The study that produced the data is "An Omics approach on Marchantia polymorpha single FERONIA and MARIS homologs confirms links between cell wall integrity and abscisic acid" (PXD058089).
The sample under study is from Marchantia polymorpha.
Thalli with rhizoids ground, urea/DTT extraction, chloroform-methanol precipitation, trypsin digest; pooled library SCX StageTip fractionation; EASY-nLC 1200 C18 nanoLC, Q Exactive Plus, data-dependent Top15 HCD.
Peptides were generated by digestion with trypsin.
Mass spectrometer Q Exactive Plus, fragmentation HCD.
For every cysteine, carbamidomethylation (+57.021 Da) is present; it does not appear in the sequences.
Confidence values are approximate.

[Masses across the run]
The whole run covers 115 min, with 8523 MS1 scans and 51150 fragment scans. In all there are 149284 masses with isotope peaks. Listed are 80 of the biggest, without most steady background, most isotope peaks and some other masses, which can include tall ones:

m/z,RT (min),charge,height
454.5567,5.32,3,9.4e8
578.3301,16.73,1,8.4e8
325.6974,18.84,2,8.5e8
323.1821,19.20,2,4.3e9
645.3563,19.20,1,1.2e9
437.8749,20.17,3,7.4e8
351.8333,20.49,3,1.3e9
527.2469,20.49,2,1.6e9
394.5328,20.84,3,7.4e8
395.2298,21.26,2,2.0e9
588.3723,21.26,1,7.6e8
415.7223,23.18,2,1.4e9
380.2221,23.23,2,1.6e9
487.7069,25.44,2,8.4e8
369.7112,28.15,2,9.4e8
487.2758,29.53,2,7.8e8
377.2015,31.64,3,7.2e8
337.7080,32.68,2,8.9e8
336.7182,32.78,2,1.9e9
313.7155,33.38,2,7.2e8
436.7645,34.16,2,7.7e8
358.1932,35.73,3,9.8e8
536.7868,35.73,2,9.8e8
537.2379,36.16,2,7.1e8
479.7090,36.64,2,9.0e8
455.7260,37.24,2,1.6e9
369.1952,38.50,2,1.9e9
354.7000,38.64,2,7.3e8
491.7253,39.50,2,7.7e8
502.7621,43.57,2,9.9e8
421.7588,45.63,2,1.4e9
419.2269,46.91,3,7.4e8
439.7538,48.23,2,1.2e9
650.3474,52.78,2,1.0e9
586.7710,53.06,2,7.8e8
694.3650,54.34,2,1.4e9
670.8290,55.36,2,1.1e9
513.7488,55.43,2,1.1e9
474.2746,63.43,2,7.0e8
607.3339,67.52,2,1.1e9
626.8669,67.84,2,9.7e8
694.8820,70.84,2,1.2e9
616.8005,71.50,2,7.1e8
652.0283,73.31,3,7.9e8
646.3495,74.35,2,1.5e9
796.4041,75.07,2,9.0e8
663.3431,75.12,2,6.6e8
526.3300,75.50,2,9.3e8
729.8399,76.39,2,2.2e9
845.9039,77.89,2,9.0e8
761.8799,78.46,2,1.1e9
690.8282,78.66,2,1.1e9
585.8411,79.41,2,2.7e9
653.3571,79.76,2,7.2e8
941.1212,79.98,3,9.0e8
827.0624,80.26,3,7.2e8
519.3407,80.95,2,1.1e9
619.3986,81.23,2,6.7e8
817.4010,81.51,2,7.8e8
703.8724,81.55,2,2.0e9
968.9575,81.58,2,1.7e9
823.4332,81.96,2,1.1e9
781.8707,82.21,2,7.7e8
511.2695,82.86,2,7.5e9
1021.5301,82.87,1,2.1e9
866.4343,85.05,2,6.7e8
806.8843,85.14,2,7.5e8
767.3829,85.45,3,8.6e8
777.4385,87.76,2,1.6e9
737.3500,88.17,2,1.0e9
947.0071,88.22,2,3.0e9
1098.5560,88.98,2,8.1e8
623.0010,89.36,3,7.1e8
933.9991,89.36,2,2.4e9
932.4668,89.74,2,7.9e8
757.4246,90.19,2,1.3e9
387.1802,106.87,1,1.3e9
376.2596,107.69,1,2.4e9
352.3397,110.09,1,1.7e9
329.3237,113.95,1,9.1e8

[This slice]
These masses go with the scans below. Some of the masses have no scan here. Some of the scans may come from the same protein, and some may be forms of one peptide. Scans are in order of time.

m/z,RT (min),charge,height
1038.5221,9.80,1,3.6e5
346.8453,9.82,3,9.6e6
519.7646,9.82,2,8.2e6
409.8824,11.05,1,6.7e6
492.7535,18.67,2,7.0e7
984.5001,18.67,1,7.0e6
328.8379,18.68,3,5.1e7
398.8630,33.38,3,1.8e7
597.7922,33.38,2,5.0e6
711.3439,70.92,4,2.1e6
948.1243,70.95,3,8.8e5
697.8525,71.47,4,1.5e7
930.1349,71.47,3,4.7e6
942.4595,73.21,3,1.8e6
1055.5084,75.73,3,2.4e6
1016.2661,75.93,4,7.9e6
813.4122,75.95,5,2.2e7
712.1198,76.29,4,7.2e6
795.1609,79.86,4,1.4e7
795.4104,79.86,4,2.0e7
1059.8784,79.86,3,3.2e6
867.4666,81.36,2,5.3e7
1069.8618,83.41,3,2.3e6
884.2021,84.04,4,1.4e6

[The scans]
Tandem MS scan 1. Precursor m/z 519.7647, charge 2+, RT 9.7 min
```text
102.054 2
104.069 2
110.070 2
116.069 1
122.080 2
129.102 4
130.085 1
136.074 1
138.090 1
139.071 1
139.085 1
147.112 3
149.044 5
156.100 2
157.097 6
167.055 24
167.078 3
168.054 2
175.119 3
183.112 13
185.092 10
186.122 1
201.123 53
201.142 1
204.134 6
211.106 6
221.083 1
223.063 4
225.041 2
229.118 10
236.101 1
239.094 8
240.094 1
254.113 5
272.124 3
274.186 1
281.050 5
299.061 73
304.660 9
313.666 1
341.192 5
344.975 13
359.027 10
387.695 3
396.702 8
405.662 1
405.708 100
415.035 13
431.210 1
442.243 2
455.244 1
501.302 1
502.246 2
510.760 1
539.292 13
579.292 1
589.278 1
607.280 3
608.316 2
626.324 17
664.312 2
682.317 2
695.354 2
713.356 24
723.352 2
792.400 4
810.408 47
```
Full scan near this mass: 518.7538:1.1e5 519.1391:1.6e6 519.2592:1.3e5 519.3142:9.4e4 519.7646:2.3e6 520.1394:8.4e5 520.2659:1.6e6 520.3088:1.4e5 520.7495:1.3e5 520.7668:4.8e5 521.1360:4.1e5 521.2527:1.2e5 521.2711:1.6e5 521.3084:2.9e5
Assignments: 102.054 is a1 | 110.070 is imm H | 129.102 is y1-18 | 130.085 is y1-17 | 147.112 is y1 | 157.097 is internal PS-28 | 185.092 is internal PS | 186.122 is y2-18 | 201.123 is a2 | 204.134 is y2 | 211.106 is b2-18 | 229.118 is b2 | 254.113 is internal PSS-18 | 272.124 is internal PSS | 304.660 is y6-18^2+ | 313.666 is y6^2+ | 341.192 is y3 | 396.702 is y8-18^2+ | 405.708 is y8^2+ | 442.243 is y4 | 455.244 is y9^2+ | 510.760 is precursor-18^2+ | 539.292 is y5 | 607.280 is internal PSSPTH | 608.316 is y6-18 | 626.324 is y6 | 713.356 is y7 | 792.400 is y8-18 | 810.408 is y8
Interpretation: EVPSSPTHGK 99%
Source protein: Uncharacterized protein (MARPO_0081s0068, A0A2R6WKH0)

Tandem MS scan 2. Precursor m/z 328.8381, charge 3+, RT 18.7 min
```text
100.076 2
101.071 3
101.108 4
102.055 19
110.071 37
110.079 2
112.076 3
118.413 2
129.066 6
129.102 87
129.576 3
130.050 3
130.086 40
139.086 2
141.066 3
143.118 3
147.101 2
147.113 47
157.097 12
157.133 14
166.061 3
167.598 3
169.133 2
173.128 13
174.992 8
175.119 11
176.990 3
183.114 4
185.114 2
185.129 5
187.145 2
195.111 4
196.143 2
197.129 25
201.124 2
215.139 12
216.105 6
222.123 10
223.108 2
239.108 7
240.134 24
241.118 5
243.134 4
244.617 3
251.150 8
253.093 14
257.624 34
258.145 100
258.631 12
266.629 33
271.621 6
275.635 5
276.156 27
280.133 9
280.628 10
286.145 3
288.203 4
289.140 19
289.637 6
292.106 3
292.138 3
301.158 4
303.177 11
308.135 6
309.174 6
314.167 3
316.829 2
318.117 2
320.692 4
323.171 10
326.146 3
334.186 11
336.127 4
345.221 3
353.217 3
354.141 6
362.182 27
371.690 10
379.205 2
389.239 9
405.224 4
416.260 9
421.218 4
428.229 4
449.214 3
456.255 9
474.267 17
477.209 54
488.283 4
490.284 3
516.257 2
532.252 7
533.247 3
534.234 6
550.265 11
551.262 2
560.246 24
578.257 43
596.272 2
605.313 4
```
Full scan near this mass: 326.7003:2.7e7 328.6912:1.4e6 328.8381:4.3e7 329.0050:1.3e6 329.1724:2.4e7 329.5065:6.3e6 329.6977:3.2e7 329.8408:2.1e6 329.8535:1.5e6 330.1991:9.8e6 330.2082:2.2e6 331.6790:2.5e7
Assignments: 101.108 is imm K | 102.055 is a1 | 110.071 is imm H | 129.102 is y1-18 | 129.576 is y2-18^2+ | 130.086 is y1-17 | 147.113 is y1 | 215.139 is a2 | 239.108 is b4-18^2+ | 243.134 is b2 | 251.150 is internal LH | 253.093 is internal HD | 258.145 is y2-18 | 276.156 is y2 | 336.127 is internal HDT-18 | 354.141 is internal HDT | 362.182 is b3-18 | 371.690 is y6^2+ | 389.239 is y3 | 428.229 is y7^2+ | 477.209 is b4-18 | 490.284 is y4 | 578.257 is b5-18 | 596.272 is b5 | 605.313 is y5
Interpretation: ELHDTLEK 99%
Source protein: Uncharacterized protein (MARPO_0081s0068, A0A2R6WKH0)

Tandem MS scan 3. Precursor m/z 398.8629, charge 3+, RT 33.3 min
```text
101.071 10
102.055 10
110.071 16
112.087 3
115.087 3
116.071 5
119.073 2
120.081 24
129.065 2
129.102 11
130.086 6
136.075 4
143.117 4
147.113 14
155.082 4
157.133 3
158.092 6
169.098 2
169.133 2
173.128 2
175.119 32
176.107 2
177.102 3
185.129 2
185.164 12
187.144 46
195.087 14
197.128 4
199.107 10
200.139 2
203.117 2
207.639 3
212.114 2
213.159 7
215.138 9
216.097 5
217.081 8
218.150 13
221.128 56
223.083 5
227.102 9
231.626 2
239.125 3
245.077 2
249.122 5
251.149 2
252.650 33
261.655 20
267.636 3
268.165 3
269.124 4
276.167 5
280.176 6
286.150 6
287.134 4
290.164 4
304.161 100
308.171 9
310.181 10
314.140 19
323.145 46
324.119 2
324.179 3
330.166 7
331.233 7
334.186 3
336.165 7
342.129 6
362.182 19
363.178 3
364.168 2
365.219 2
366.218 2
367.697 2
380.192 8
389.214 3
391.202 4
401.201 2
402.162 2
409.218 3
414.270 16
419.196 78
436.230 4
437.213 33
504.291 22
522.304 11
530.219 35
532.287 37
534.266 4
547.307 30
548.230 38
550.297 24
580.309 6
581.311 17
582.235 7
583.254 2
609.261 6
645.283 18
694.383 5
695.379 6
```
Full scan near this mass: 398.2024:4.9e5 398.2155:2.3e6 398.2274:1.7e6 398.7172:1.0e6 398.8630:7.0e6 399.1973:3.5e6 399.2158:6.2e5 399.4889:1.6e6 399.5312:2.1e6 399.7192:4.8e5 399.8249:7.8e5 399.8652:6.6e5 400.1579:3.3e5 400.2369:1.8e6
Assignments: 102.055 is a1 | 110.071 is imm H | 112.087 is imm R-17 | 158.092 is y1-17 | 175.119 is y1 | 195.087 is internal HG | 199.107 is internal PE-28 | 215.138 is a2 | 217.081 is internal ED-28 | 227.102 is internal PE | 245.077 is internal ED | 251.149 is internal IH | 268.165 is internal GLP | 286.150 is y2-18 | 287.134 is y2-17 | 304.161 is y2 | 308.171 is internal IHG | 314.140 is y5-18^2+ | 323.145 is y5^2+ | 324.119 is internal PED-18 | 324.179 is b6^2+ | 342.129 is internal PED | 362.182 is b3-18 | 380.192 is b3 | 402.162 is y3-17 | 409.218 is a4 | 437.213 is b4 | 522.304 is a5 | 530.219 is y4-18 | 532.287 is b5-18 | 548.230 is y4 | 550.297 is b5 | 645.283 is y5
Interpretation: EIHGLPEDER 99%
Source protein: Uncharacterized protein (MARPO_0081s0068, A0A2R6WKH0)

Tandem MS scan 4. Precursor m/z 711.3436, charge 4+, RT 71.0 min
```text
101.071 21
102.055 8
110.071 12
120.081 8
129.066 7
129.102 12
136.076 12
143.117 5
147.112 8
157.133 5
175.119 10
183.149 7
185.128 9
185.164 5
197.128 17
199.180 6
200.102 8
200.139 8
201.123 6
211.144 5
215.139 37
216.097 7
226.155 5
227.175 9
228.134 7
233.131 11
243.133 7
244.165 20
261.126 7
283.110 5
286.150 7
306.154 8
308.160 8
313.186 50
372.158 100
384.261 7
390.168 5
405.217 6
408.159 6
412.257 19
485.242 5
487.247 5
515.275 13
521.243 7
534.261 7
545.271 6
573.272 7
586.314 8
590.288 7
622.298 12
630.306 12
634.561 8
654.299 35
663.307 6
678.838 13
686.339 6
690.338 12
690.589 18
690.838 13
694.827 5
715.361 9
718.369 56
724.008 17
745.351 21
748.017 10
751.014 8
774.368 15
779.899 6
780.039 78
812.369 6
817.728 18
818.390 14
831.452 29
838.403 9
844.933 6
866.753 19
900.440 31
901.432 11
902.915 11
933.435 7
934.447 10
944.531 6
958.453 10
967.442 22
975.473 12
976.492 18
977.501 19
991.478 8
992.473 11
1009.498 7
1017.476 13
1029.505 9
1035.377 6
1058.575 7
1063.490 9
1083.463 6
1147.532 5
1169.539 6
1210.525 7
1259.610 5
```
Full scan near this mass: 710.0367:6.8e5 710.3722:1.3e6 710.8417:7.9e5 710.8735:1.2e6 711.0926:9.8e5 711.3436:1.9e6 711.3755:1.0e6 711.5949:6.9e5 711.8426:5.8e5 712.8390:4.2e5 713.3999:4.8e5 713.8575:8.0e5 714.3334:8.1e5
Assignments: 102.055 is a1 | 110.071 is imm H | 129.102 is y1-18 | 147.112 is y1 | 183.149 is internal LP-28 | 201.123 is internal VT | 211.144 is internal LP | 215.139 is a2 | 226.155 is y2-18 | 233.131 is internal IM[Oxidation]-28 | 243.133 is b2 | 244.165 is y2 | 261.126 is internal IM[Oxidation] | 306.154 is internal PAH | 313.186 is y3-18 | 372.158 is b3-18 | 390.168 is b3 | 485.242 is b4-18 | 515.275 is y5 | 534.261 is internal PAHVE | 586.314 is y6 | 630.306 is y12^2+ | 663.307 is internal PAHVEE | 694.827 is y13^2+ | 715.361 is y7 | 724.008 is y20^3+ | 745.351 is y14^2+ | 780.039 is y22^3+ | 817.728 is y23^3+ | 838.403 is y16^2+ | 866.753 is y24^3+ | 902.915 is y17^2+ | 958.453 is y18-18^2+ | 967.442 is y18^2+ | 1029.505 is y10 | 1063.490 is b19^2+ | 1147.532 is b10-18 | 1169.539 is y22^2+ | 1259.610 is y12
Interpretation: EIM[Oxidation]LPAHVEESVTETEADKEAPSSPK with an M+2 precursor 99%
Source protein: Uncharacterized protein (MARPO_0081s0068, A0A2R6WKH0)

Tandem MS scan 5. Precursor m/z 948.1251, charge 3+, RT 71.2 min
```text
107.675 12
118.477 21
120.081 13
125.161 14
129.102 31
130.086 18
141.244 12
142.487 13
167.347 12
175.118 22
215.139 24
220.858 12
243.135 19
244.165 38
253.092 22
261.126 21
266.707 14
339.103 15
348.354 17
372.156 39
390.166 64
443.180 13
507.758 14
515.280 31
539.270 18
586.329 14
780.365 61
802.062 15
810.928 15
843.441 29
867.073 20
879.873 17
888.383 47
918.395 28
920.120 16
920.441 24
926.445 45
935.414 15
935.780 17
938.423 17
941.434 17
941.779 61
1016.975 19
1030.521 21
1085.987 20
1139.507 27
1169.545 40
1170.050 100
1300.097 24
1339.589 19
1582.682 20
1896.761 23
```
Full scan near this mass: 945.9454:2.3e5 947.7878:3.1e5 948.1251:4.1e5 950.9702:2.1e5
Assignments: 129.102 is y1-18 | 130.086 is y1-17 | 215.139 is a2 | 243.135 is b2 | 244.165 is y2 | 372.156 is b3-18 | 390.166 is b3 | 515.280 is y5 | 586.329 is y6 | 843.441 is y8 | 941.434 is precursor-18^3+ | 941.779 is precursor-17^3+ | 1016.975 is y19^2+ | 1169.545 is y22^2+ | 1170.050 is y22^2+ iso1
Interpretation: EIM[Oxidation]LPAHVEESVTETEADKEAPSSPK with an M+2 precursor 90%
Source protein: Uncharacterized protein (MARPO_0081s0068, A0A2R6WKH0)

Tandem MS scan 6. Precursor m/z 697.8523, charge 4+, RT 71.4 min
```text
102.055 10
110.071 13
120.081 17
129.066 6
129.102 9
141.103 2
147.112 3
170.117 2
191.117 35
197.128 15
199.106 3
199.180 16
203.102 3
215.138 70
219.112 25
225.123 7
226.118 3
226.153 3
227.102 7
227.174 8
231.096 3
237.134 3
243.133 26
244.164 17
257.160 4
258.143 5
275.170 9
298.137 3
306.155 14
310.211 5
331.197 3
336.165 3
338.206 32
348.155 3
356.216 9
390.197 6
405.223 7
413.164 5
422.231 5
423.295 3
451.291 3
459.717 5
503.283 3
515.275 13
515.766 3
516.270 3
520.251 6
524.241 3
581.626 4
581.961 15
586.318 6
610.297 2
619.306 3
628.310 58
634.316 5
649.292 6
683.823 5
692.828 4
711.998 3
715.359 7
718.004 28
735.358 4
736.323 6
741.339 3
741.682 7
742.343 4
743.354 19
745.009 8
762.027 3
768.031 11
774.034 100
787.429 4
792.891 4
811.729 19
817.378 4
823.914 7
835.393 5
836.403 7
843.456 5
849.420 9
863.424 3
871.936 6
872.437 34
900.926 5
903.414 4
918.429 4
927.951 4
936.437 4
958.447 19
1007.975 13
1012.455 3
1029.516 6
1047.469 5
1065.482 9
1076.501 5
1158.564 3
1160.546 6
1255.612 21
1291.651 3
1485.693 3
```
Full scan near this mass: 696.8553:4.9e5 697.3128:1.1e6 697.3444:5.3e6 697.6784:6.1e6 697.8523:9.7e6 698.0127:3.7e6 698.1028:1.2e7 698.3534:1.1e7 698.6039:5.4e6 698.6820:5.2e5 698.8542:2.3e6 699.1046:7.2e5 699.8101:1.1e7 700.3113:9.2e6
Assignments: 102.055 is a1 | 110.071 is imm H | 129.102 is y1-18 | 147.112 is y1 | 199.106 is internal EP-28 | 199.180 is internal IL-28 | 203.102 is internal TE-28 | 215.138 is a2 | 225.123 is b2-18 | 226.153 is y2-18 | 227.102 is internal EP | 227.174 is internal IL | 231.096 is internal TE | 237.134 is internal HV | 243.133 is b2 | 244.164 is y2 | 258.143 is y5^2+ | 298.137 is internal PEA | 306.155 is internal PAH | 331.197 is y3 | 338.206 is b3-18 | 356.216 is b3 | 405.223 is internal PAHV | 413.164 is internal PEAD | 422.231 is y8^2+ | 451.291 is b4-18 | 515.275 is y5 | 520.251 is internal PAHVD | 586.318 is y6 | 619.306 is y12-18^2+ | 628.310 is y12^2+ | 649.292 is internal PAHVDE | 683.823 is y13-18^2+ | 692.828 is y13^2+ | 715.359 is y7 | 718.004 is y20^3+ | 741.682 is y21^3+ | 743.354 is y14^2+ | 774.034 is y22^3+ | 792.891 is y15^2+ | 811.729 is y23^3+ | 836.403 is y16^2+ | 843.456 is y8 | 849.420 is y24^3+ | 900.926 is y17^2+ | 958.447 is y18^2+ | 1007.975 is y19^2+ | 1029.516 is y10 | 1076.501 is y20^2+ | 1158.564 is y11 | 1160.546 is y22^2+ | 1255.612 is y12 | 1485.693 is y14
Interpretation: EILLPAHVDESVTEPEADKEAPSSPK 99%
Source protein: Uncharacterized protein (MARPO_0081s0068, A0A2R6WKH0)
Likely co-fragmented peptide: AFEPPQKFDQDGNLIDQK (3+), giving 219.112 is b2 | 275.170 is y2 | 348.155 is b3 | 390.197 is y3 | 503.283 is y4 | 787.429 is y7

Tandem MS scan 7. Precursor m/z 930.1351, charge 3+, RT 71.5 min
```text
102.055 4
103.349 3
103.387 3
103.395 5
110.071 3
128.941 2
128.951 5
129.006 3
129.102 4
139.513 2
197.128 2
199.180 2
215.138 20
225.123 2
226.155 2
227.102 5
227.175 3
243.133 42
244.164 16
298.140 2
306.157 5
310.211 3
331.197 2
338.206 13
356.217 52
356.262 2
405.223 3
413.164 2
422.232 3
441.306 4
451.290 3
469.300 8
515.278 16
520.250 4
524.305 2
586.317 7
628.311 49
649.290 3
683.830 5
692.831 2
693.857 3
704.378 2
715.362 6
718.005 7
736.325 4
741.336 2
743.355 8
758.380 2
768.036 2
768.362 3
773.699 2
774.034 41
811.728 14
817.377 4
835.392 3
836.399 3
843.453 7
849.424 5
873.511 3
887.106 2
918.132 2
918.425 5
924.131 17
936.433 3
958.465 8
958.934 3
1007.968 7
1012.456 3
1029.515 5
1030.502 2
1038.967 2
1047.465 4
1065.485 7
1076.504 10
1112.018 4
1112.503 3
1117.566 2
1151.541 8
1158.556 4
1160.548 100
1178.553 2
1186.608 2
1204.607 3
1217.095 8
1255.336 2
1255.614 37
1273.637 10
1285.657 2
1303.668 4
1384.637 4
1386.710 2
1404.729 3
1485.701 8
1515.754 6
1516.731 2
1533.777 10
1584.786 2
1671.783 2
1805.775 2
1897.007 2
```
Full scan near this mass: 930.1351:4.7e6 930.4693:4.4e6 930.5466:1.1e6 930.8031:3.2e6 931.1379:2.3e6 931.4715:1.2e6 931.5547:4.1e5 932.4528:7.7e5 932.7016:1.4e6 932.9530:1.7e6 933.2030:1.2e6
Same neutral mass as scan 6, in a different charge state and at about the same time. The peaks in common include scan 6's y14, y14^2+, y16^2+, y19^2+, y20^2+, y22^2+, y23^3+ and y24^3+.
Assignments: 102.055 is a1 | 110.071 is imm H | 129.102 is y1-18 | 199.180 is internal IL-28 | 215.138 is a2 | 225.123 is b2-18 | 226.155 is y2-18 | 227.102 is internal EP | 227.175 is internal IL | 243.133 is b2 | 244.164 is y2 | 298.140 is internal PEA | 306.157 is internal PAH | 331.197 is y3 | 338.206 is b3-18 | 356.217 is b3 | 405.223 is internal PAHV | 413.164 is internal PEAD | 422.232 is y8^2+ | 441.306 is a4 | 451.290 is b4-18 | 469.300 is b4 | 515.278 is y5 | 520.250 is internal PAHVD | 586.317 is y6 | 628.311 is y12^2+ | 649.290 is internal PAHVDE | 683.830 is y13-18^2+ | 692.831 is y13^2+ | 693.857 is b13-18^2+ | 715.362 is y7 | 743.355 is y14^2+ | 758.380 is b14-18^2+ | 811.728 is y23^3+ | 836.399 is y16^2+ | 843.453 is y8 | 849.424 is y24^3+ | 873.511 is b8 | 924.131 is precursor-18^3+ | 958.465 is y9 | 1007.968 is y19^2+ | 1029.515 is y10 | 1076.504 is y20^2+ | 1112.018 is y21^2+ | 1151.541 is y22-18^2+ | 1158.556 is y11 | 1160.548 is y22^2+ | 1186.608 is b11-18 | 1204.607 is b11 | 1217.095 is y23^2+ | 1255.614 is y12 | 1273.637 is y24^2+ | 1285.657 is b12-18 | 1303.668 is b12 | 1384.637 is y13 | 1386.710 is b13-18 | 1404.729 is b13 | 1485.701 is y14 | 1515.754 is b14-18 | 1533.777 is b14 | 1584.786 is y15 | 1671.783 is y16
Interpretation: EILLPAHVDESVTEPEADKEAPSSPK 99%
Source protein: Uncharacterized protein (MARPO_0081s0068, A0A2R6WKH0)

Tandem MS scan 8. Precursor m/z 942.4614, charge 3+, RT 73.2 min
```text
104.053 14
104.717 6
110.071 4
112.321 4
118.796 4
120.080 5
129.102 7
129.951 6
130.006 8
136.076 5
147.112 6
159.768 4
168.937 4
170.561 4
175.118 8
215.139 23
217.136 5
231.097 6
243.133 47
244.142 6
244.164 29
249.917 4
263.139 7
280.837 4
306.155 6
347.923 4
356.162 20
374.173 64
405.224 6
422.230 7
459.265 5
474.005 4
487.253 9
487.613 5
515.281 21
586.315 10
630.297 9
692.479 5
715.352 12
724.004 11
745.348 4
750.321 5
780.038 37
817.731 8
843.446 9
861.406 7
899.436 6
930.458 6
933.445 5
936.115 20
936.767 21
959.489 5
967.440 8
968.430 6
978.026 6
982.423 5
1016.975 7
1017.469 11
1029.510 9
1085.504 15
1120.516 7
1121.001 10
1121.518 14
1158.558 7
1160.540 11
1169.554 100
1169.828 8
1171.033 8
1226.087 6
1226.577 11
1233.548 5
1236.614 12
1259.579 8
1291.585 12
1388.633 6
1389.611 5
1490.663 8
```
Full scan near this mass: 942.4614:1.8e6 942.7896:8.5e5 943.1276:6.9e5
Assignments: 104.053 is imm M | 110.071 is imm H | 129.102 is y1-18 | 147.112 is y1 | 215.139 is a2 | 231.097 is internal TE | 243.133 is b2 | 244.164 is y2 | 306.155 is internal PAH | 356.162 is b3-18 | 374.173 is b3 | 405.224 is internal PAHV | 422.230 is y8^2+ | 487.253 is b4 | 515.281 is y5 | 586.315 is y6 | 630.297 is y12^2+ | 715.352 is y7 | 745.348 is y14^2+ | 817.731 is y23^3+ | 843.446 is y8 | 861.406 is y24^3+ | 936.115 is precursor-18^3+ | 967.440 is y18^2+ | 1016.975 is y19^2+ | 1017.469 is y19^2+ iso1 | 1029.510 is y10 | 1085.504 is y20^2+ | 1158.558 is y11 | 1160.540 is y22-18^2+ | 1169.554 is y22^2+ | 1226.087 is y23^2+ | 1388.633 is y13
Interpretation: EIMLPAHVEESVTETEADKEAPSSPK with an M+1 precursor 99%
Source protein: Uncharacterized protein (MARPO_0081s0068, A0A2R6WKH0)

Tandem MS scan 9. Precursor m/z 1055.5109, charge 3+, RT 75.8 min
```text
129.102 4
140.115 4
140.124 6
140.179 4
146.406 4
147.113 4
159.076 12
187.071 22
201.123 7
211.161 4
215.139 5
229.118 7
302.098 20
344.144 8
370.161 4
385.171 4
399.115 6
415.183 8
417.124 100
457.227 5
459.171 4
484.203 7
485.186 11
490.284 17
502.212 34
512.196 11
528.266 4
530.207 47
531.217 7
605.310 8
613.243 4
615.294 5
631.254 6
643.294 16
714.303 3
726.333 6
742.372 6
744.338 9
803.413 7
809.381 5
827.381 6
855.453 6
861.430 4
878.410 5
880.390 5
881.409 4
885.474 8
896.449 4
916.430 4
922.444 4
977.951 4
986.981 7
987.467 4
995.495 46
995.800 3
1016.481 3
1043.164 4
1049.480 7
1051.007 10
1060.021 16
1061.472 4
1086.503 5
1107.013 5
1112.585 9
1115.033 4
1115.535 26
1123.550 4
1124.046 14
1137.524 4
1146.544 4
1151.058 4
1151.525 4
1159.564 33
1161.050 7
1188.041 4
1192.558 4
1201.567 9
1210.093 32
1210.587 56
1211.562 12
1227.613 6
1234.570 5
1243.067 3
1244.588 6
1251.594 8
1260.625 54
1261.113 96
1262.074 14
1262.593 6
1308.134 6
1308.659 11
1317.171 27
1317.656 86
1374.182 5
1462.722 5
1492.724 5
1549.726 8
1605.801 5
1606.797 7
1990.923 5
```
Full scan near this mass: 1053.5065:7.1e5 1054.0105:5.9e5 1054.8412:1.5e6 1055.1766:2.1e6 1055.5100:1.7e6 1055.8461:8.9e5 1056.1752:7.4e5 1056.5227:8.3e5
Assignments: 129.102 is y1-18 | 147.113 is y1 | 159.076 is a2 | 187.071 is b2 | 201.123 is internal DI-28 | 215.139 is internal LT | 229.118 is internal DI | 302.098 is b3 | 344.144 is internal DDI | 385.171 is internal PTAD | 399.115 is b4-18 | 415.183 is internal ADDI | 417.124 is b4 | 457.227 is internal DDIL | 490.284 is y4 | 502.212 is a5 | 512.196 is b5-18 | 530.207 is b5 | 605.310 is y5 | 615.294 is a6 | 643.294 is b6 | 726.333 is b7-18 | 742.372 is y6 | 744.338 is b7 | 803.413 is y13^2+ | 827.381 is b8-18 | 855.453 is y7 | 896.449 is y15^2+ | 916.430 is b9 | 986.981 is y17-17^2+ | 995.495 is y17^2+ | 1051.007 is y18-18^2+ | 1060.021 is y18^2+ | 1112.585 is y9 | 1115.033 is y19-18^2+ | 1115.535 is y19-17^2+ | 1124.046 is y19^2+ | 1151.058 is y20-17^2+ | 1159.564 is y20^2+ | 1201.567 is y21-17^2+ | 1210.093 is y21^2+ | 1210.587 is y10-17 | 1227.613 is y10 | 1251.594 is y22-18^2+ | 1260.625 is y22^2+ | 1308.134 is y23-18^2+ | 1308.659 is y23-17^2+ | 1317.171 is y23^2+ | 1492.724 is y12 | 1605.801 is y13 | 1606.797 is y13 iso1
Interpretation: DADDILTTAQEPTADLHQDKELHDTLEK with an M+2 precursor 99%
Source protein: Uncharacterized protein (MARPO_0081s0068, A0A2R6WKH0)

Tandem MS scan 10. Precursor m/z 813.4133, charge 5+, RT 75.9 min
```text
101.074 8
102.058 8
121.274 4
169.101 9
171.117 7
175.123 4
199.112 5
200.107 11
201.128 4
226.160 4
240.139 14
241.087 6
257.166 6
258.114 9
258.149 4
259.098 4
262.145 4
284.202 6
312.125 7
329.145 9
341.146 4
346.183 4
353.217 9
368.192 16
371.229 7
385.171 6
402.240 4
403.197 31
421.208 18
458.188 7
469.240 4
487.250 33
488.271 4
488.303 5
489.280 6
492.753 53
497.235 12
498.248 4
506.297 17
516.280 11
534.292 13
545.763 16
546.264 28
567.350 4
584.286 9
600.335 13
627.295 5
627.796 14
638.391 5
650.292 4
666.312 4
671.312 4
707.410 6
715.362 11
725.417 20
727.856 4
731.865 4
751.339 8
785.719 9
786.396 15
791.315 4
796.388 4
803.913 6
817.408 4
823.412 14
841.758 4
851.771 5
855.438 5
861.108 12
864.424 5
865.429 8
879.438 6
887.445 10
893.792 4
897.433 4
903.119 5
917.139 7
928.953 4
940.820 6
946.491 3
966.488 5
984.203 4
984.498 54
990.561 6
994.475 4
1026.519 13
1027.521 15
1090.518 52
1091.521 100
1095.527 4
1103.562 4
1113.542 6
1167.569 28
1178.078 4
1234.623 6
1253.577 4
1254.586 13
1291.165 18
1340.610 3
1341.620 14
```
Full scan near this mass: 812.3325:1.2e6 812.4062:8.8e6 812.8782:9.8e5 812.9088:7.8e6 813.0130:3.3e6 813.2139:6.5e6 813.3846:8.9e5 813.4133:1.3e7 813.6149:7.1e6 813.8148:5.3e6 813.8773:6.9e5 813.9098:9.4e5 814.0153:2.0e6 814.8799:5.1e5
Assignments: 329.145 is internal AEQ | 341.146 is internal PQD | 353.217 is internal LPAA | 368.192 is internal PAAQ | 371.229 is internal VIAS | 385.171 is internal PTAD | 469.240 is y4-18 | 487.250 is y4 | 492.753 is y9^2+ | 497.235 is internal PAAQE | 567.350 is b5 | 600.335 is y5 | 638.391 is b6 | 707.410 is b7-18 | 715.362 is y6 | 725.417 is b7 | 731.865 is y14-18^2+ | 785.719 is b22^3+ | 786.396 is y7 | 823.412 is b23^3+ | 861.108 is b24^3+ | 887.445 is y8 | 917.139 is b26^3+ | 940.820 is b27^3+ | 966.488 is y9-18 | 984.498 is y9 | 990.561 is b10 | 1026.519 is b29^3+ | 1095.527 is y10-18 | 1113.542 is y10 | 1178.078 is b22^2+ | 1234.623 is b23^2+ | 1291.165 is b24^2+
Interpretation: KPEVIASPPAPAEQHDEKDTVDILPAAQEPTADLPQDK with an M+2 precursor 85%
Source protein: Uncharacterized protein (MARPO_0081s0068, A0A2R6WKH0)

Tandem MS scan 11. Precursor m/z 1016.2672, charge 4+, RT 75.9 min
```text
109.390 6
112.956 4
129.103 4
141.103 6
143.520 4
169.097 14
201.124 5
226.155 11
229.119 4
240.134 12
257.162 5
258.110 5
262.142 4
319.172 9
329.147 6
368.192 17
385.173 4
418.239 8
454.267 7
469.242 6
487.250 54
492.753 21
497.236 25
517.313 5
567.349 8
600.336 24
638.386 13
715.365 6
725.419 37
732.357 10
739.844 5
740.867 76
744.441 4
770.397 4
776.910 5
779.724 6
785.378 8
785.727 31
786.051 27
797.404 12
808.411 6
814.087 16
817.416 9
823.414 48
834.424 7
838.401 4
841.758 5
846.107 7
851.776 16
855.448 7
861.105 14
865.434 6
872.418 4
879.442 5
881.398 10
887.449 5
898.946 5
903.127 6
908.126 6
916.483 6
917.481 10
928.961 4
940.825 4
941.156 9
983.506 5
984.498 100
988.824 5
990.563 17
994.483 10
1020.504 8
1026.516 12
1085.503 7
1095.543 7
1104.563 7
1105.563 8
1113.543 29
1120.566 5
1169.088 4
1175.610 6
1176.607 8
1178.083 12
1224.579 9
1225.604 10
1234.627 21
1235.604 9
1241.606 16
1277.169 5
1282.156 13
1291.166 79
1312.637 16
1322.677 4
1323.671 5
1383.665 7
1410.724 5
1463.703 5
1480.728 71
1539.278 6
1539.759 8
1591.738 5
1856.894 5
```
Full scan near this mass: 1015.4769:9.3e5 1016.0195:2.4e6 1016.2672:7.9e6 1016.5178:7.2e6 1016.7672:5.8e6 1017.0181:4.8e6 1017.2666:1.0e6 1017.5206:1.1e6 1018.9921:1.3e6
Assignments: 129.103 is y1-18 | 169.097 is b3-18^2+ | 201.124 is internal TV | 226.155 is b2 | 229.119 is internal EV | 240.134 is internal APA | 258.110 is internal EQ | 262.142 is y2 | 329.147 is internal AEQ | 368.192 is internal PAAQ | 385.173 is internal PTAD | 454.267 is b4 | 469.242 is y4-18 | 487.250 is y4 | 492.753 is y9^2+ | 497.236 is internal PAAQE | 567.349 is b5 | 600.336 is y5 | 638.386 is b6 | 715.365 is y6 | 725.419 is b7 | 732.357 is y14-17^2+ | 740.867 is y14^2+ | 776.910 is b15^2+ | 785.727 is b22^3+ | 797.404 is y15^2+ | 823.414 is b23^3+ | 834.424 is b16^2+ | 861.105 is b24^3+ | 887.449 is y8 | 898.946 is b17^2+ | 940.825 is b27^3+ | 941.156 is b27^3+ iso1 | 983.506 is b28^3+ | 984.498 is y9 | 990.563 is b10 | 1020.504 is b19^2+ | 1026.516 is b29^3+ | 1095.543 is y10-18 | 1113.543 is y10 | 1120.566 is b21^2+ | 1178.083 is b22^2+ | 1224.579 is y11-17 | 1225.604 is b23-18^2+ | 1234.627 is b23^2+ | 1241.606 is y11 | 1282.156 is b24-18^2+ | 1291.166 is b24^2+ | 1312.637 is y12 | 1383.665 is y13 | 1410.724 is b27^2+ | 1463.703 is y14-17 | 1480.728 is y14 | 1539.278 is b29^2+
Interpretation: KPEVIASPPAPAEQHDEKDTVDILPAAQEPTADLPQDK with an M+1 precursor 99%
Source protein: Uncharacterized protein (MARPO_0081s0068, A0A2R6WKH0)

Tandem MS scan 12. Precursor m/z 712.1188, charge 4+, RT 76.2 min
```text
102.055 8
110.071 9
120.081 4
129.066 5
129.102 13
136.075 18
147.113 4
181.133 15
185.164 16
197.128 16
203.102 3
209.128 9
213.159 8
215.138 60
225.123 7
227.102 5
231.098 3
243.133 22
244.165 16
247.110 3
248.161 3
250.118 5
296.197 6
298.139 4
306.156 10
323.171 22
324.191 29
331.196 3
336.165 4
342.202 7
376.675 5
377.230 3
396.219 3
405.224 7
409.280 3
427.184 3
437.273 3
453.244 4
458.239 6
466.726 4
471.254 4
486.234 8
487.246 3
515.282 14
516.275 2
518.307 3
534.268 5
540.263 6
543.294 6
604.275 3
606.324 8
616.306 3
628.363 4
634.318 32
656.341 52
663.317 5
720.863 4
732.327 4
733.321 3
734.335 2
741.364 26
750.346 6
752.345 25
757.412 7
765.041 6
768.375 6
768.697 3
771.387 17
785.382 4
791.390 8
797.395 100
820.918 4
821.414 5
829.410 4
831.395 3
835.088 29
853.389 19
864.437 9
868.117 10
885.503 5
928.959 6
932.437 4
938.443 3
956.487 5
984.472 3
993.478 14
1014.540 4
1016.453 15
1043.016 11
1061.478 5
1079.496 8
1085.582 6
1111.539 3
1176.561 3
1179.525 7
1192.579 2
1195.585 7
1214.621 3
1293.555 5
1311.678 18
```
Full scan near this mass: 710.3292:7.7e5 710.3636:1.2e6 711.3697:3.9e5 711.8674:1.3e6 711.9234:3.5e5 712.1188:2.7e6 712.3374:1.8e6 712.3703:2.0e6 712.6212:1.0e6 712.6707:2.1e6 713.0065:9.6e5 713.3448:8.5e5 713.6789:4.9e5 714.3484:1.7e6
Assignments: 102.055 is a1 | 110.071 is imm H | 129.102 is y1-18 | 147.113 is y1 | 185.164 is internal IV-28 | 203.102 is internal TE-28 | 213.159 is internal IV | 215.138 is a2 | 225.123 is b2-18 | 227.102 is internal EP | 231.098 is internal TE | 243.133 is b2 | 244.165 is y2 | 298.139 is internal PEA | 306.156 is internal PAH | 324.191 is b3-18 | 331.196 is y3 | 342.202 is b3 | 405.224 is internal PAHV | 427.184 is internal EPEA | 437.273 is b4-18 | 515.282 is y5 | 534.268 is internal PAHVE | 543.294 is y10^2+ | 628.363 is y6 | 656.341 is y12^2+ | 720.863 is y13^2+ | 741.364 is y20^3+ | 757.412 is y7 | 765.041 is y21^3+ | 771.387 is y14^2+ | 797.395 is y22^3+ | 820.918 is y15^2+ | 821.414 is y15^2+ iso1 | 835.088 is y23^3+ | 864.437 is y16^2+ | 868.117 is y24^3+ | 885.503 is y8 | 928.959 is y17^2+ | 984.472 is y18-18^2+ | 993.478 is y18^2+ | 1014.540 is y9 | 1043.016 is y19^2+ | 1085.582 is y10 | 1111.539 is y20^2+ | 1195.585 is y22^2+ | 1214.621 is y11 | 1311.678 is y12
Interpretation: EIVLPAHVEESVTEPEAEKELPSSPK with an M+1 precursor 99%
Source protein: Uncharacterized protein (MARPO_0081s0068, A0A2R6WKH0)

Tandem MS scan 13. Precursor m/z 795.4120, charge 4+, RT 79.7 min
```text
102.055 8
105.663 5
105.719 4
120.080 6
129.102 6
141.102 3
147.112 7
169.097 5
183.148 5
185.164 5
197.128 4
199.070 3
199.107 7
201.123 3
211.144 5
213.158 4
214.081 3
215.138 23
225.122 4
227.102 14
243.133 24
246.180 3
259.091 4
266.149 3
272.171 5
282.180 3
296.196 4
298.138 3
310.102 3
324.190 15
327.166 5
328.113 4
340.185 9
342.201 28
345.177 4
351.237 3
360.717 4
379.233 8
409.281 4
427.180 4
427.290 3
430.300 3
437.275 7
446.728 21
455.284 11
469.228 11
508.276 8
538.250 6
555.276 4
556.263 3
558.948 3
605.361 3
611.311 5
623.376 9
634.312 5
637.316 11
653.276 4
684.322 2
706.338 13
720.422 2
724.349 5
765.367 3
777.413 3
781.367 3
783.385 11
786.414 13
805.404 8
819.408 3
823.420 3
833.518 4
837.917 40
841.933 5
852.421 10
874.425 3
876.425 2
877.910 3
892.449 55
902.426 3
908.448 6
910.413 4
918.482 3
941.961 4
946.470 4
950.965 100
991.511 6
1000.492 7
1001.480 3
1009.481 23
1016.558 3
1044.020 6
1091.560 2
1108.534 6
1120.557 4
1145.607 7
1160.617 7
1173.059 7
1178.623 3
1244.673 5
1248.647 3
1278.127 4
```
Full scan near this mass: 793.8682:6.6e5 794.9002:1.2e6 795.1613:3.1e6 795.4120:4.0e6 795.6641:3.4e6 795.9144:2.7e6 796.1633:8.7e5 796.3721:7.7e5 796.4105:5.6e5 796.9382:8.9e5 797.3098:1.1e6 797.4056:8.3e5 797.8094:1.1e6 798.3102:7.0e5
Assignments: 102.055 is a1 | 129.102 is y1-18 | 141.102 is internal PA-28 | 147.112 is y1 | 169.097 is internal PA | 183.148 is internal LP-28 | 185.164 is internal IV-28 | 197.128 is internal VP | 199.107 is internal PT | 211.144 is internal LP | 213.158 is internal IV | 215.138 is a2 | 225.122 is b2-18 | 227.102 is internal PE | 243.133 is b2 | 259.091 is internal EE | 266.149 is internal PAP | 282.180 is internal LPA | 298.138 is internal PEA | 324.190 is b3-18 | 340.185 is internal PIE | 342.201 is b3 | 379.233 is internal LPAP | 427.180 is internal EPEA | 427.290 is a4 | 437.275 is b4-18 | 446.728 is y8^2+ | 455.284 is b4 | 469.228 is internal PIEE | 508.276 is internal PAPIE | 555.276 is internal PEAEK | 556.263 is internal PIEES | 558.948 is y15^3+ | 605.361 is b6-18 | 611.311 is y5 | 623.376 is b6 | 634.312 is y17^3+ | 637.316 is internal PAPIEE | 653.276 is internal PEPEAE | 720.422 is b7 | 833.518 is b8 | 837.917 is y15^2+ | 852.421 is y23^3+ | 892.449 is y8 | 902.426 is y16^2+ | 908.448 is y25^3+ | 941.961 is y17-18^2+ | 950.965 is y17^2+ | 991.511 is y9 | 1000.492 is y18^2+ | 1044.020 is y19^2+ | 1108.534 is y20^2+ | 1120.557 is y10 | 1160.617 is b11-18 | 1173.059 is y21^2+ | 1178.623 is b11 | 1248.647 is y11 | 1278.127 is y23^2+
Interpretation: EIVLPAPIEESVPEPEAEKEVPPSPTHEK with an M+1 precursor 99%
Source protein: Uncharacterized protein (MARPO_0081s0068, A0A2R6WKH0)

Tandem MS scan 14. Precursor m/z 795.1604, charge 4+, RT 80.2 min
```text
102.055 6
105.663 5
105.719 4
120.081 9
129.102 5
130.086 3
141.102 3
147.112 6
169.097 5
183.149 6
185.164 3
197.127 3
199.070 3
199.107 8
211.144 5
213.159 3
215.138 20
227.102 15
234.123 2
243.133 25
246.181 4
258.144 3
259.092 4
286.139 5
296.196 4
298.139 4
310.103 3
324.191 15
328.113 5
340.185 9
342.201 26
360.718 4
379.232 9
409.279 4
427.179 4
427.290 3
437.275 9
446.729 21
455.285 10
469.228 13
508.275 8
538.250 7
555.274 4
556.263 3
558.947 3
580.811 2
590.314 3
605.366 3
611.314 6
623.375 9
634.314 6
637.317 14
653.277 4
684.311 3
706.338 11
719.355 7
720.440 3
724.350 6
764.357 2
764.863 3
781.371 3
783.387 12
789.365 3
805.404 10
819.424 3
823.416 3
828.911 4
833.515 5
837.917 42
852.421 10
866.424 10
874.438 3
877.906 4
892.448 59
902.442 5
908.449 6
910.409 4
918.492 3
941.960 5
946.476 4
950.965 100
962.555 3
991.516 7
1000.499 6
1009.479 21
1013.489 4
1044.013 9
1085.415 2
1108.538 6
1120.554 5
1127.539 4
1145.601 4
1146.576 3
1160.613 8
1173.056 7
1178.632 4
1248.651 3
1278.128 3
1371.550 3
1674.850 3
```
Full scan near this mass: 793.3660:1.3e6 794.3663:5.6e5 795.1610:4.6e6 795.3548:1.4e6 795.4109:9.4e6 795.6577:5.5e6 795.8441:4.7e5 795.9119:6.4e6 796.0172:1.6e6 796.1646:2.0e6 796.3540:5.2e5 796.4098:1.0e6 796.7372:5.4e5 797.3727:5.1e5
Assignments: 102.055 is a1 | 129.102 is y1-18 | 130.086 is y1-17 | 141.102 is internal PA-28 | 147.112 is y1 | 169.097 is internal PA | 183.149 is internal LP-28 | 185.164 is internal IV-28 | 197.127 is internal VP | 199.107 is internal PT | 211.144 is internal LP | 213.159 is internal IV | 215.138 is a2 | 227.102 is internal PE | 243.133 is b2 | 258.144 is y2-18 | 259.092 is internal EE | 298.139 is internal PEA | 324.191 is b3-18 | 340.185 is internal PIE | 342.201 is b3 | 379.232 is internal LPAP | 427.179 is internal EPEA | 427.290 is a4 | 437.275 is b4-18 | 446.729 is y8^2+ | 455.285 is b4 | 469.228 is internal PIEE | 508.275 is internal PAPIE | 555.274 is internal PEAEK | 556.263 is internal PIEES | 558.947 is y15^3+ | 605.366 is b6-18 | 611.314 is y5 | 623.375 is b6 | 634.314 is y17^3+ | 637.317 is internal PAPIEE | 653.277 is internal PEPEAE | 828.911 is y15-18^2+ | 833.515 is b8 | 837.917 is y15^2+ | 852.421 is y23^3+ | 874.438 is y8-18 | 892.448 is y8 | 902.442 is y16^2+ | 908.449 is y25^3+ | 941.960 is y17-18^2+ | 950.965 is y17^2+ | 962.555 is b9 | 991.516 is y9 | 1000.499 is y18^2+ | 1044.013 is y19^2+ | 1108.538 is y20^2+ | 1120.554 is y10 | 1160.613 is b11-18 | 1173.056 is y21^2+ | 1178.632 is b11 | 1248.651 is y11 | 1278.128 is y23^2+
Interpretation: EIVLPAPIEESVPEPEAEKEVPPSPTHEK 99%
Source protein: Uncharacterized protein (MARPO_0081s0068, A0A2R6WKH0)
Likely co-fragmented peptide: DGLMATHDEDTANFFENTEVK (3+), giving 246.181 is y2 | 286.139 is b3 | 590.314 is y5 | 719.355 is y6 | 866.424 is y7 | 1013.489 is y8 | 1085.415 is b10 | 1127.539 is y9 | 1371.550 is b13

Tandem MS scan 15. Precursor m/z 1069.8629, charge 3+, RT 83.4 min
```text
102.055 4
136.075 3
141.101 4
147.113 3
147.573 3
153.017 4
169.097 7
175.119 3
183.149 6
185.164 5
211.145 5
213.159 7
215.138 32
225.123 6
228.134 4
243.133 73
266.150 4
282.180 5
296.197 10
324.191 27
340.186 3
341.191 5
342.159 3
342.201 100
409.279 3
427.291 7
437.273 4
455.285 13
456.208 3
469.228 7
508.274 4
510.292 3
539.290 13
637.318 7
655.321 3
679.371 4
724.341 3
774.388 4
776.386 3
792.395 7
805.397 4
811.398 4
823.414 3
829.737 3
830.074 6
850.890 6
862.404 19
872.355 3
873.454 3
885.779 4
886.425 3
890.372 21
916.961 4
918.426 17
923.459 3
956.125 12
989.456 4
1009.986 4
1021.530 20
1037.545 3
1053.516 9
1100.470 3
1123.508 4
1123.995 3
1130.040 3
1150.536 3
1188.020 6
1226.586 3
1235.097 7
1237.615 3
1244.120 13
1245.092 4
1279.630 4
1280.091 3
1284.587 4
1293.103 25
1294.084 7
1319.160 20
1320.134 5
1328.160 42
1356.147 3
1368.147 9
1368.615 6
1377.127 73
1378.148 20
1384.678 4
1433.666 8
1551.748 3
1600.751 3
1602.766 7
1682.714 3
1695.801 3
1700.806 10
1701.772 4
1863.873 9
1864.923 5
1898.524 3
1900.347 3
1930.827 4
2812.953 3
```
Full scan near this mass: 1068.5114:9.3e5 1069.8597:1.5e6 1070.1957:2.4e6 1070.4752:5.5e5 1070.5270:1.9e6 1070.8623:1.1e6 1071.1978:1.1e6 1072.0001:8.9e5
Relative to scan 1, this peptide measures about 2169.05 Da heavier. Recurring here: that scan's y1, y3 and y5.
Assignments: 102.055 is a1 | 141.101 is internal PA-28 | 147.113 is y1 | 169.097 is internal PA | 183.149 is internal LP-28 | 185.164 is internal IV-28 | 211.145 is internal LP | 213.159 is internal IV | 215.138 is a2 | 225.123 is b2-18 | 243.133 is b2 | 266.150 is internal PAP | 282.180 is internal LPA | 324.191 is b3-18 | 340.186 is internal PIE | 341.191 is y3 | 342.201 is b3 | 427.291 is a4 | 437.273 is b4-18 | 455.285 is b4 | 469.228 is internal PIEE | 508.274 is internal PAPIE | 539.290 is y5 | 637.318 is internal PAPIEE | 792.395 is y8-98 | 850.890 is y15^2+ | 872.355 is y8-18 | 890.372 is y8 | 916.961 is y17-98^2+ | 956.125 is y26^3+ | 989.456 is y9 | 1009.986 is y19-98^2+ | 1100.470 is y10-18 | 1123.508 is y20^2+ | 1188.020 is y21^2+ | 1244.120 is y23-98^2+ | 1279.630 is y24-98^2+ | 1284.587 is y23-17^2+ | 1293.103 is y23^2+ | 1328.160 is y25-98^2+ | 1368.147 is y25-18^2+ | 1368.615 is y25-17^2+ | 1377.127 is y25^2+ | 1384.678 is y26-98^2+ | 1433.666 is y26^2+ | 1700.806 is y15
Interpretation: EIVLPAPIEESVTEPEVEKEVPSS[Phospho]PTHGK 90% or EIVLPAPIEESVTEPEVEKEVPS[Phospho]SPTHGK 10%
Same sequence; the site is what is uncertain.
Source protein: Uncharacterized protein (MARPO_0081s0068, A0A2R6WKH0)

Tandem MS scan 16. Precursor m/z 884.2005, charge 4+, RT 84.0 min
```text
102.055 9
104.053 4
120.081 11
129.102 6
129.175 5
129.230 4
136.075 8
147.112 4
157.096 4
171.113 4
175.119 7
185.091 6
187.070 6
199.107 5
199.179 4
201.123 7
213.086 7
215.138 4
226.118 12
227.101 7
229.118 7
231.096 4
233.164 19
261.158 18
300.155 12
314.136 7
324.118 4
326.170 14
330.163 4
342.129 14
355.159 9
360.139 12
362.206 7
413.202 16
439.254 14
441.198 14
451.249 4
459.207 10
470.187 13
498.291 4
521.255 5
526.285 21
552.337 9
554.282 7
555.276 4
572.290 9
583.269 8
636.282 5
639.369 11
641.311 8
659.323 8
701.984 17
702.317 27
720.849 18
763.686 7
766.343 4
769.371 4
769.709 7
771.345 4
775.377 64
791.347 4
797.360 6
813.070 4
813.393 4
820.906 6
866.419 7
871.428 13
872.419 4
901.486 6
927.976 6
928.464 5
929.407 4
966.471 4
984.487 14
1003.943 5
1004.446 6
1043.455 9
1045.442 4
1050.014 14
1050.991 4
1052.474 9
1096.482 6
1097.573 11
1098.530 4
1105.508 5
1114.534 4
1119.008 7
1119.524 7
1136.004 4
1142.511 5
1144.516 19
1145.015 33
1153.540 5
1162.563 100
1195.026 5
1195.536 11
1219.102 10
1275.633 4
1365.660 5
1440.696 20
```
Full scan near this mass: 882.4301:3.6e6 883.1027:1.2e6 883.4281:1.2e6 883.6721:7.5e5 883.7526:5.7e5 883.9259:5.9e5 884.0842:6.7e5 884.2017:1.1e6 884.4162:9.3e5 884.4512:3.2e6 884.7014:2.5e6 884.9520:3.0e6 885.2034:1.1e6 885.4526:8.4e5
Assignments: 102.055 is a1 | 129.102 is y1-18 | 147.112 is y1 | 157.096 is internal SP-28 | 185.091 is internal SP | 199.107 is internal PE-28 | 201.123 is internal IS | 213.086 is b2-18 | 215.138 is internal IT | 226.118 is internal PQ | 227.101 is internal PE | 229.118 is internal EV | 231.096 is b2 | 314.136 is internal SPE | 326.170 is internal PEV | 330.163 is internal TEV | 342.129 is b3-18 | 355.159 is internal PQE | 360.139 is b3 | 413.202 is internal SPEV | 439.254 is internal PEVI | 441.198 is b4-18 | 459.207 is b4 | 470.187 is internal PQED | 521.255 is y5 | 552.337 is internal PEVII | 554.282 is b5-18 | 572.290 is b5 | 583.269 is internal PQEDI | 636.282 is y6 | 641.311 is b6-18 | 659.323 is b6 | 720.849 is y13^2+ | 775.377 is y21^3+ | 813.070 is y22^3+ | 820.906 is y15^2+ | 871.428 is y16^2+ | 927.976 is y17^2+ | 966.471 is b9-18 | 984.487 is b9 | 1050.014 is y19^2+ | 1097.573 is b10 | 1162.563 is y21^2+ | 1219.102 is y22^2+ | 1275.633 is y23^2+ | 1440.696 is y13
Interpretation: ETEVISPEVIIPQEDITSIPAHEEIKDEASSK 99%
Source protein: Uncharacterized protein (MARPO_0081s0068, A0A2R6WKH0)

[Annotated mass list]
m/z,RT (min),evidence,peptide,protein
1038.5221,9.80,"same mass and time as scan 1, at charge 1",EVPSSPTHGK,Uncharacterized protein (A0A2R6WKH0)
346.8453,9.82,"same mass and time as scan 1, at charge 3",EVPSSPTHGK,Uncharacterized protein (A0A2R6WKH0)
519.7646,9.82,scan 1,EVPSSPTHGK,Uncharacterized protein (A0A2R6WKH0)
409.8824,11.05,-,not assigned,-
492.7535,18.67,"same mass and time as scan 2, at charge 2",ELHDTLEK,Uncharacterized protein (A0A2R6WKH0)
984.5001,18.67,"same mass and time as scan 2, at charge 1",ELHDTLEK,Uncharacterized protein (A0A2R6WKH0)
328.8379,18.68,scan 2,ELHDTLEK,Uncharacterized protein (A0A2R6WKH0)
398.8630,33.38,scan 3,EIHGLPEDER,Uncharacterized protein (A0A2R6WKH0)
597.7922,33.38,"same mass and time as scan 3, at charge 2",EIHGLPEDER,Uncharacterized protein (A0A2R6WKH0)
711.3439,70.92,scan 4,EIM[Oxidation]LPAHVEESVTETEADKEAPSSPK with an M+2 precursor,Uncharacterized protein (A0A2R6WKH0)
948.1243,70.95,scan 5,EIM[Oxidation]LPAHVEESVTETEADKEAPSSPK with an M+2 precursor,Uncharacterized protein (A0A2R6WKH0)
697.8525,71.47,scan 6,EILLPAHVDESVTEPEADKEAPSSPK,Uncharacterized protein (A0A2R6WKH0)
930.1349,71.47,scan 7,EILLPAHVDESVTEPEADKEAPSSPK,Uncharacterized protein (A0A2R6WKH0)
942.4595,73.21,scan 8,EIMLPAHVEESVTETEADKEAPSSPK with an M+1 precursor,Uncharacterized protein (A0A2R6WKH0)
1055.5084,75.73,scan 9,DADDILTTAQEPTADLHQDKELHDTLEK with an M+2 precursor,Uncharacterized protein (A0A2R6WKH0)
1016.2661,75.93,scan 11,KPEVIASPPAPAEQHDEKDTVDILPAAQEPTADLPQDK with an M+1 precursor,Uncharacterized protein (A0A2R6WKH0)
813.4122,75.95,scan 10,KPEVIASPPAPAEQHDEKDTVDILPAAQEPTADLPQDK with an M+2 precursor,Uncharacterized protein (A0A2R6WKH0)
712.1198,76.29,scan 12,EIVLPAHVEESVTEPEAEKELPSSPK with an M+1 precursor,Uncharacterized protein (A0A2R6WKH0)
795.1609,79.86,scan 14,EIVLPAPIEESVPEPEAEKEVPPSPTHEK,Uncharacterized protein (A0A2R6WKH0)
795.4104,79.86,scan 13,EIVLPAPIEESVPEPEAEKEVPPSPTHEK with an M+1 precursor,Uncharacterized protein (A0A2R6WKH0)
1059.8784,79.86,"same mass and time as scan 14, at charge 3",EIVLPAPIEESVPEPEAEKEVPPSPTHEK,Uncharacterized protein (A0A2R6WKH0)
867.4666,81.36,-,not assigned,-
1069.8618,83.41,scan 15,EIVLPAPIEESVTEPEVEKEVPSS[Phospho]PTHGK (site uncertain),Uncharacterized protein (A0A2R6WKH0)
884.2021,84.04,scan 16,ETEVISPEVIIPQEDITSIPAHEEIKDEASSK,Uncharacterized protein (A0A2R6WKH0)

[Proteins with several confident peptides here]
- Scans 1, 2, 3, 4, 5, 6, 7, 8, 9, 10, 11, 12, 13, 14, 15 and 16: 11 peptides of Uncharacterized protein (MARPO_0081s0068, A0A2R6WKH0). These scans cover residues 5432-5459, 5497-5522, 5611-5620, 5643-5674, 5813-5838, 6125-6150, 6354-6382, 6415-6452 and 6498-6526 of its 9934 residues.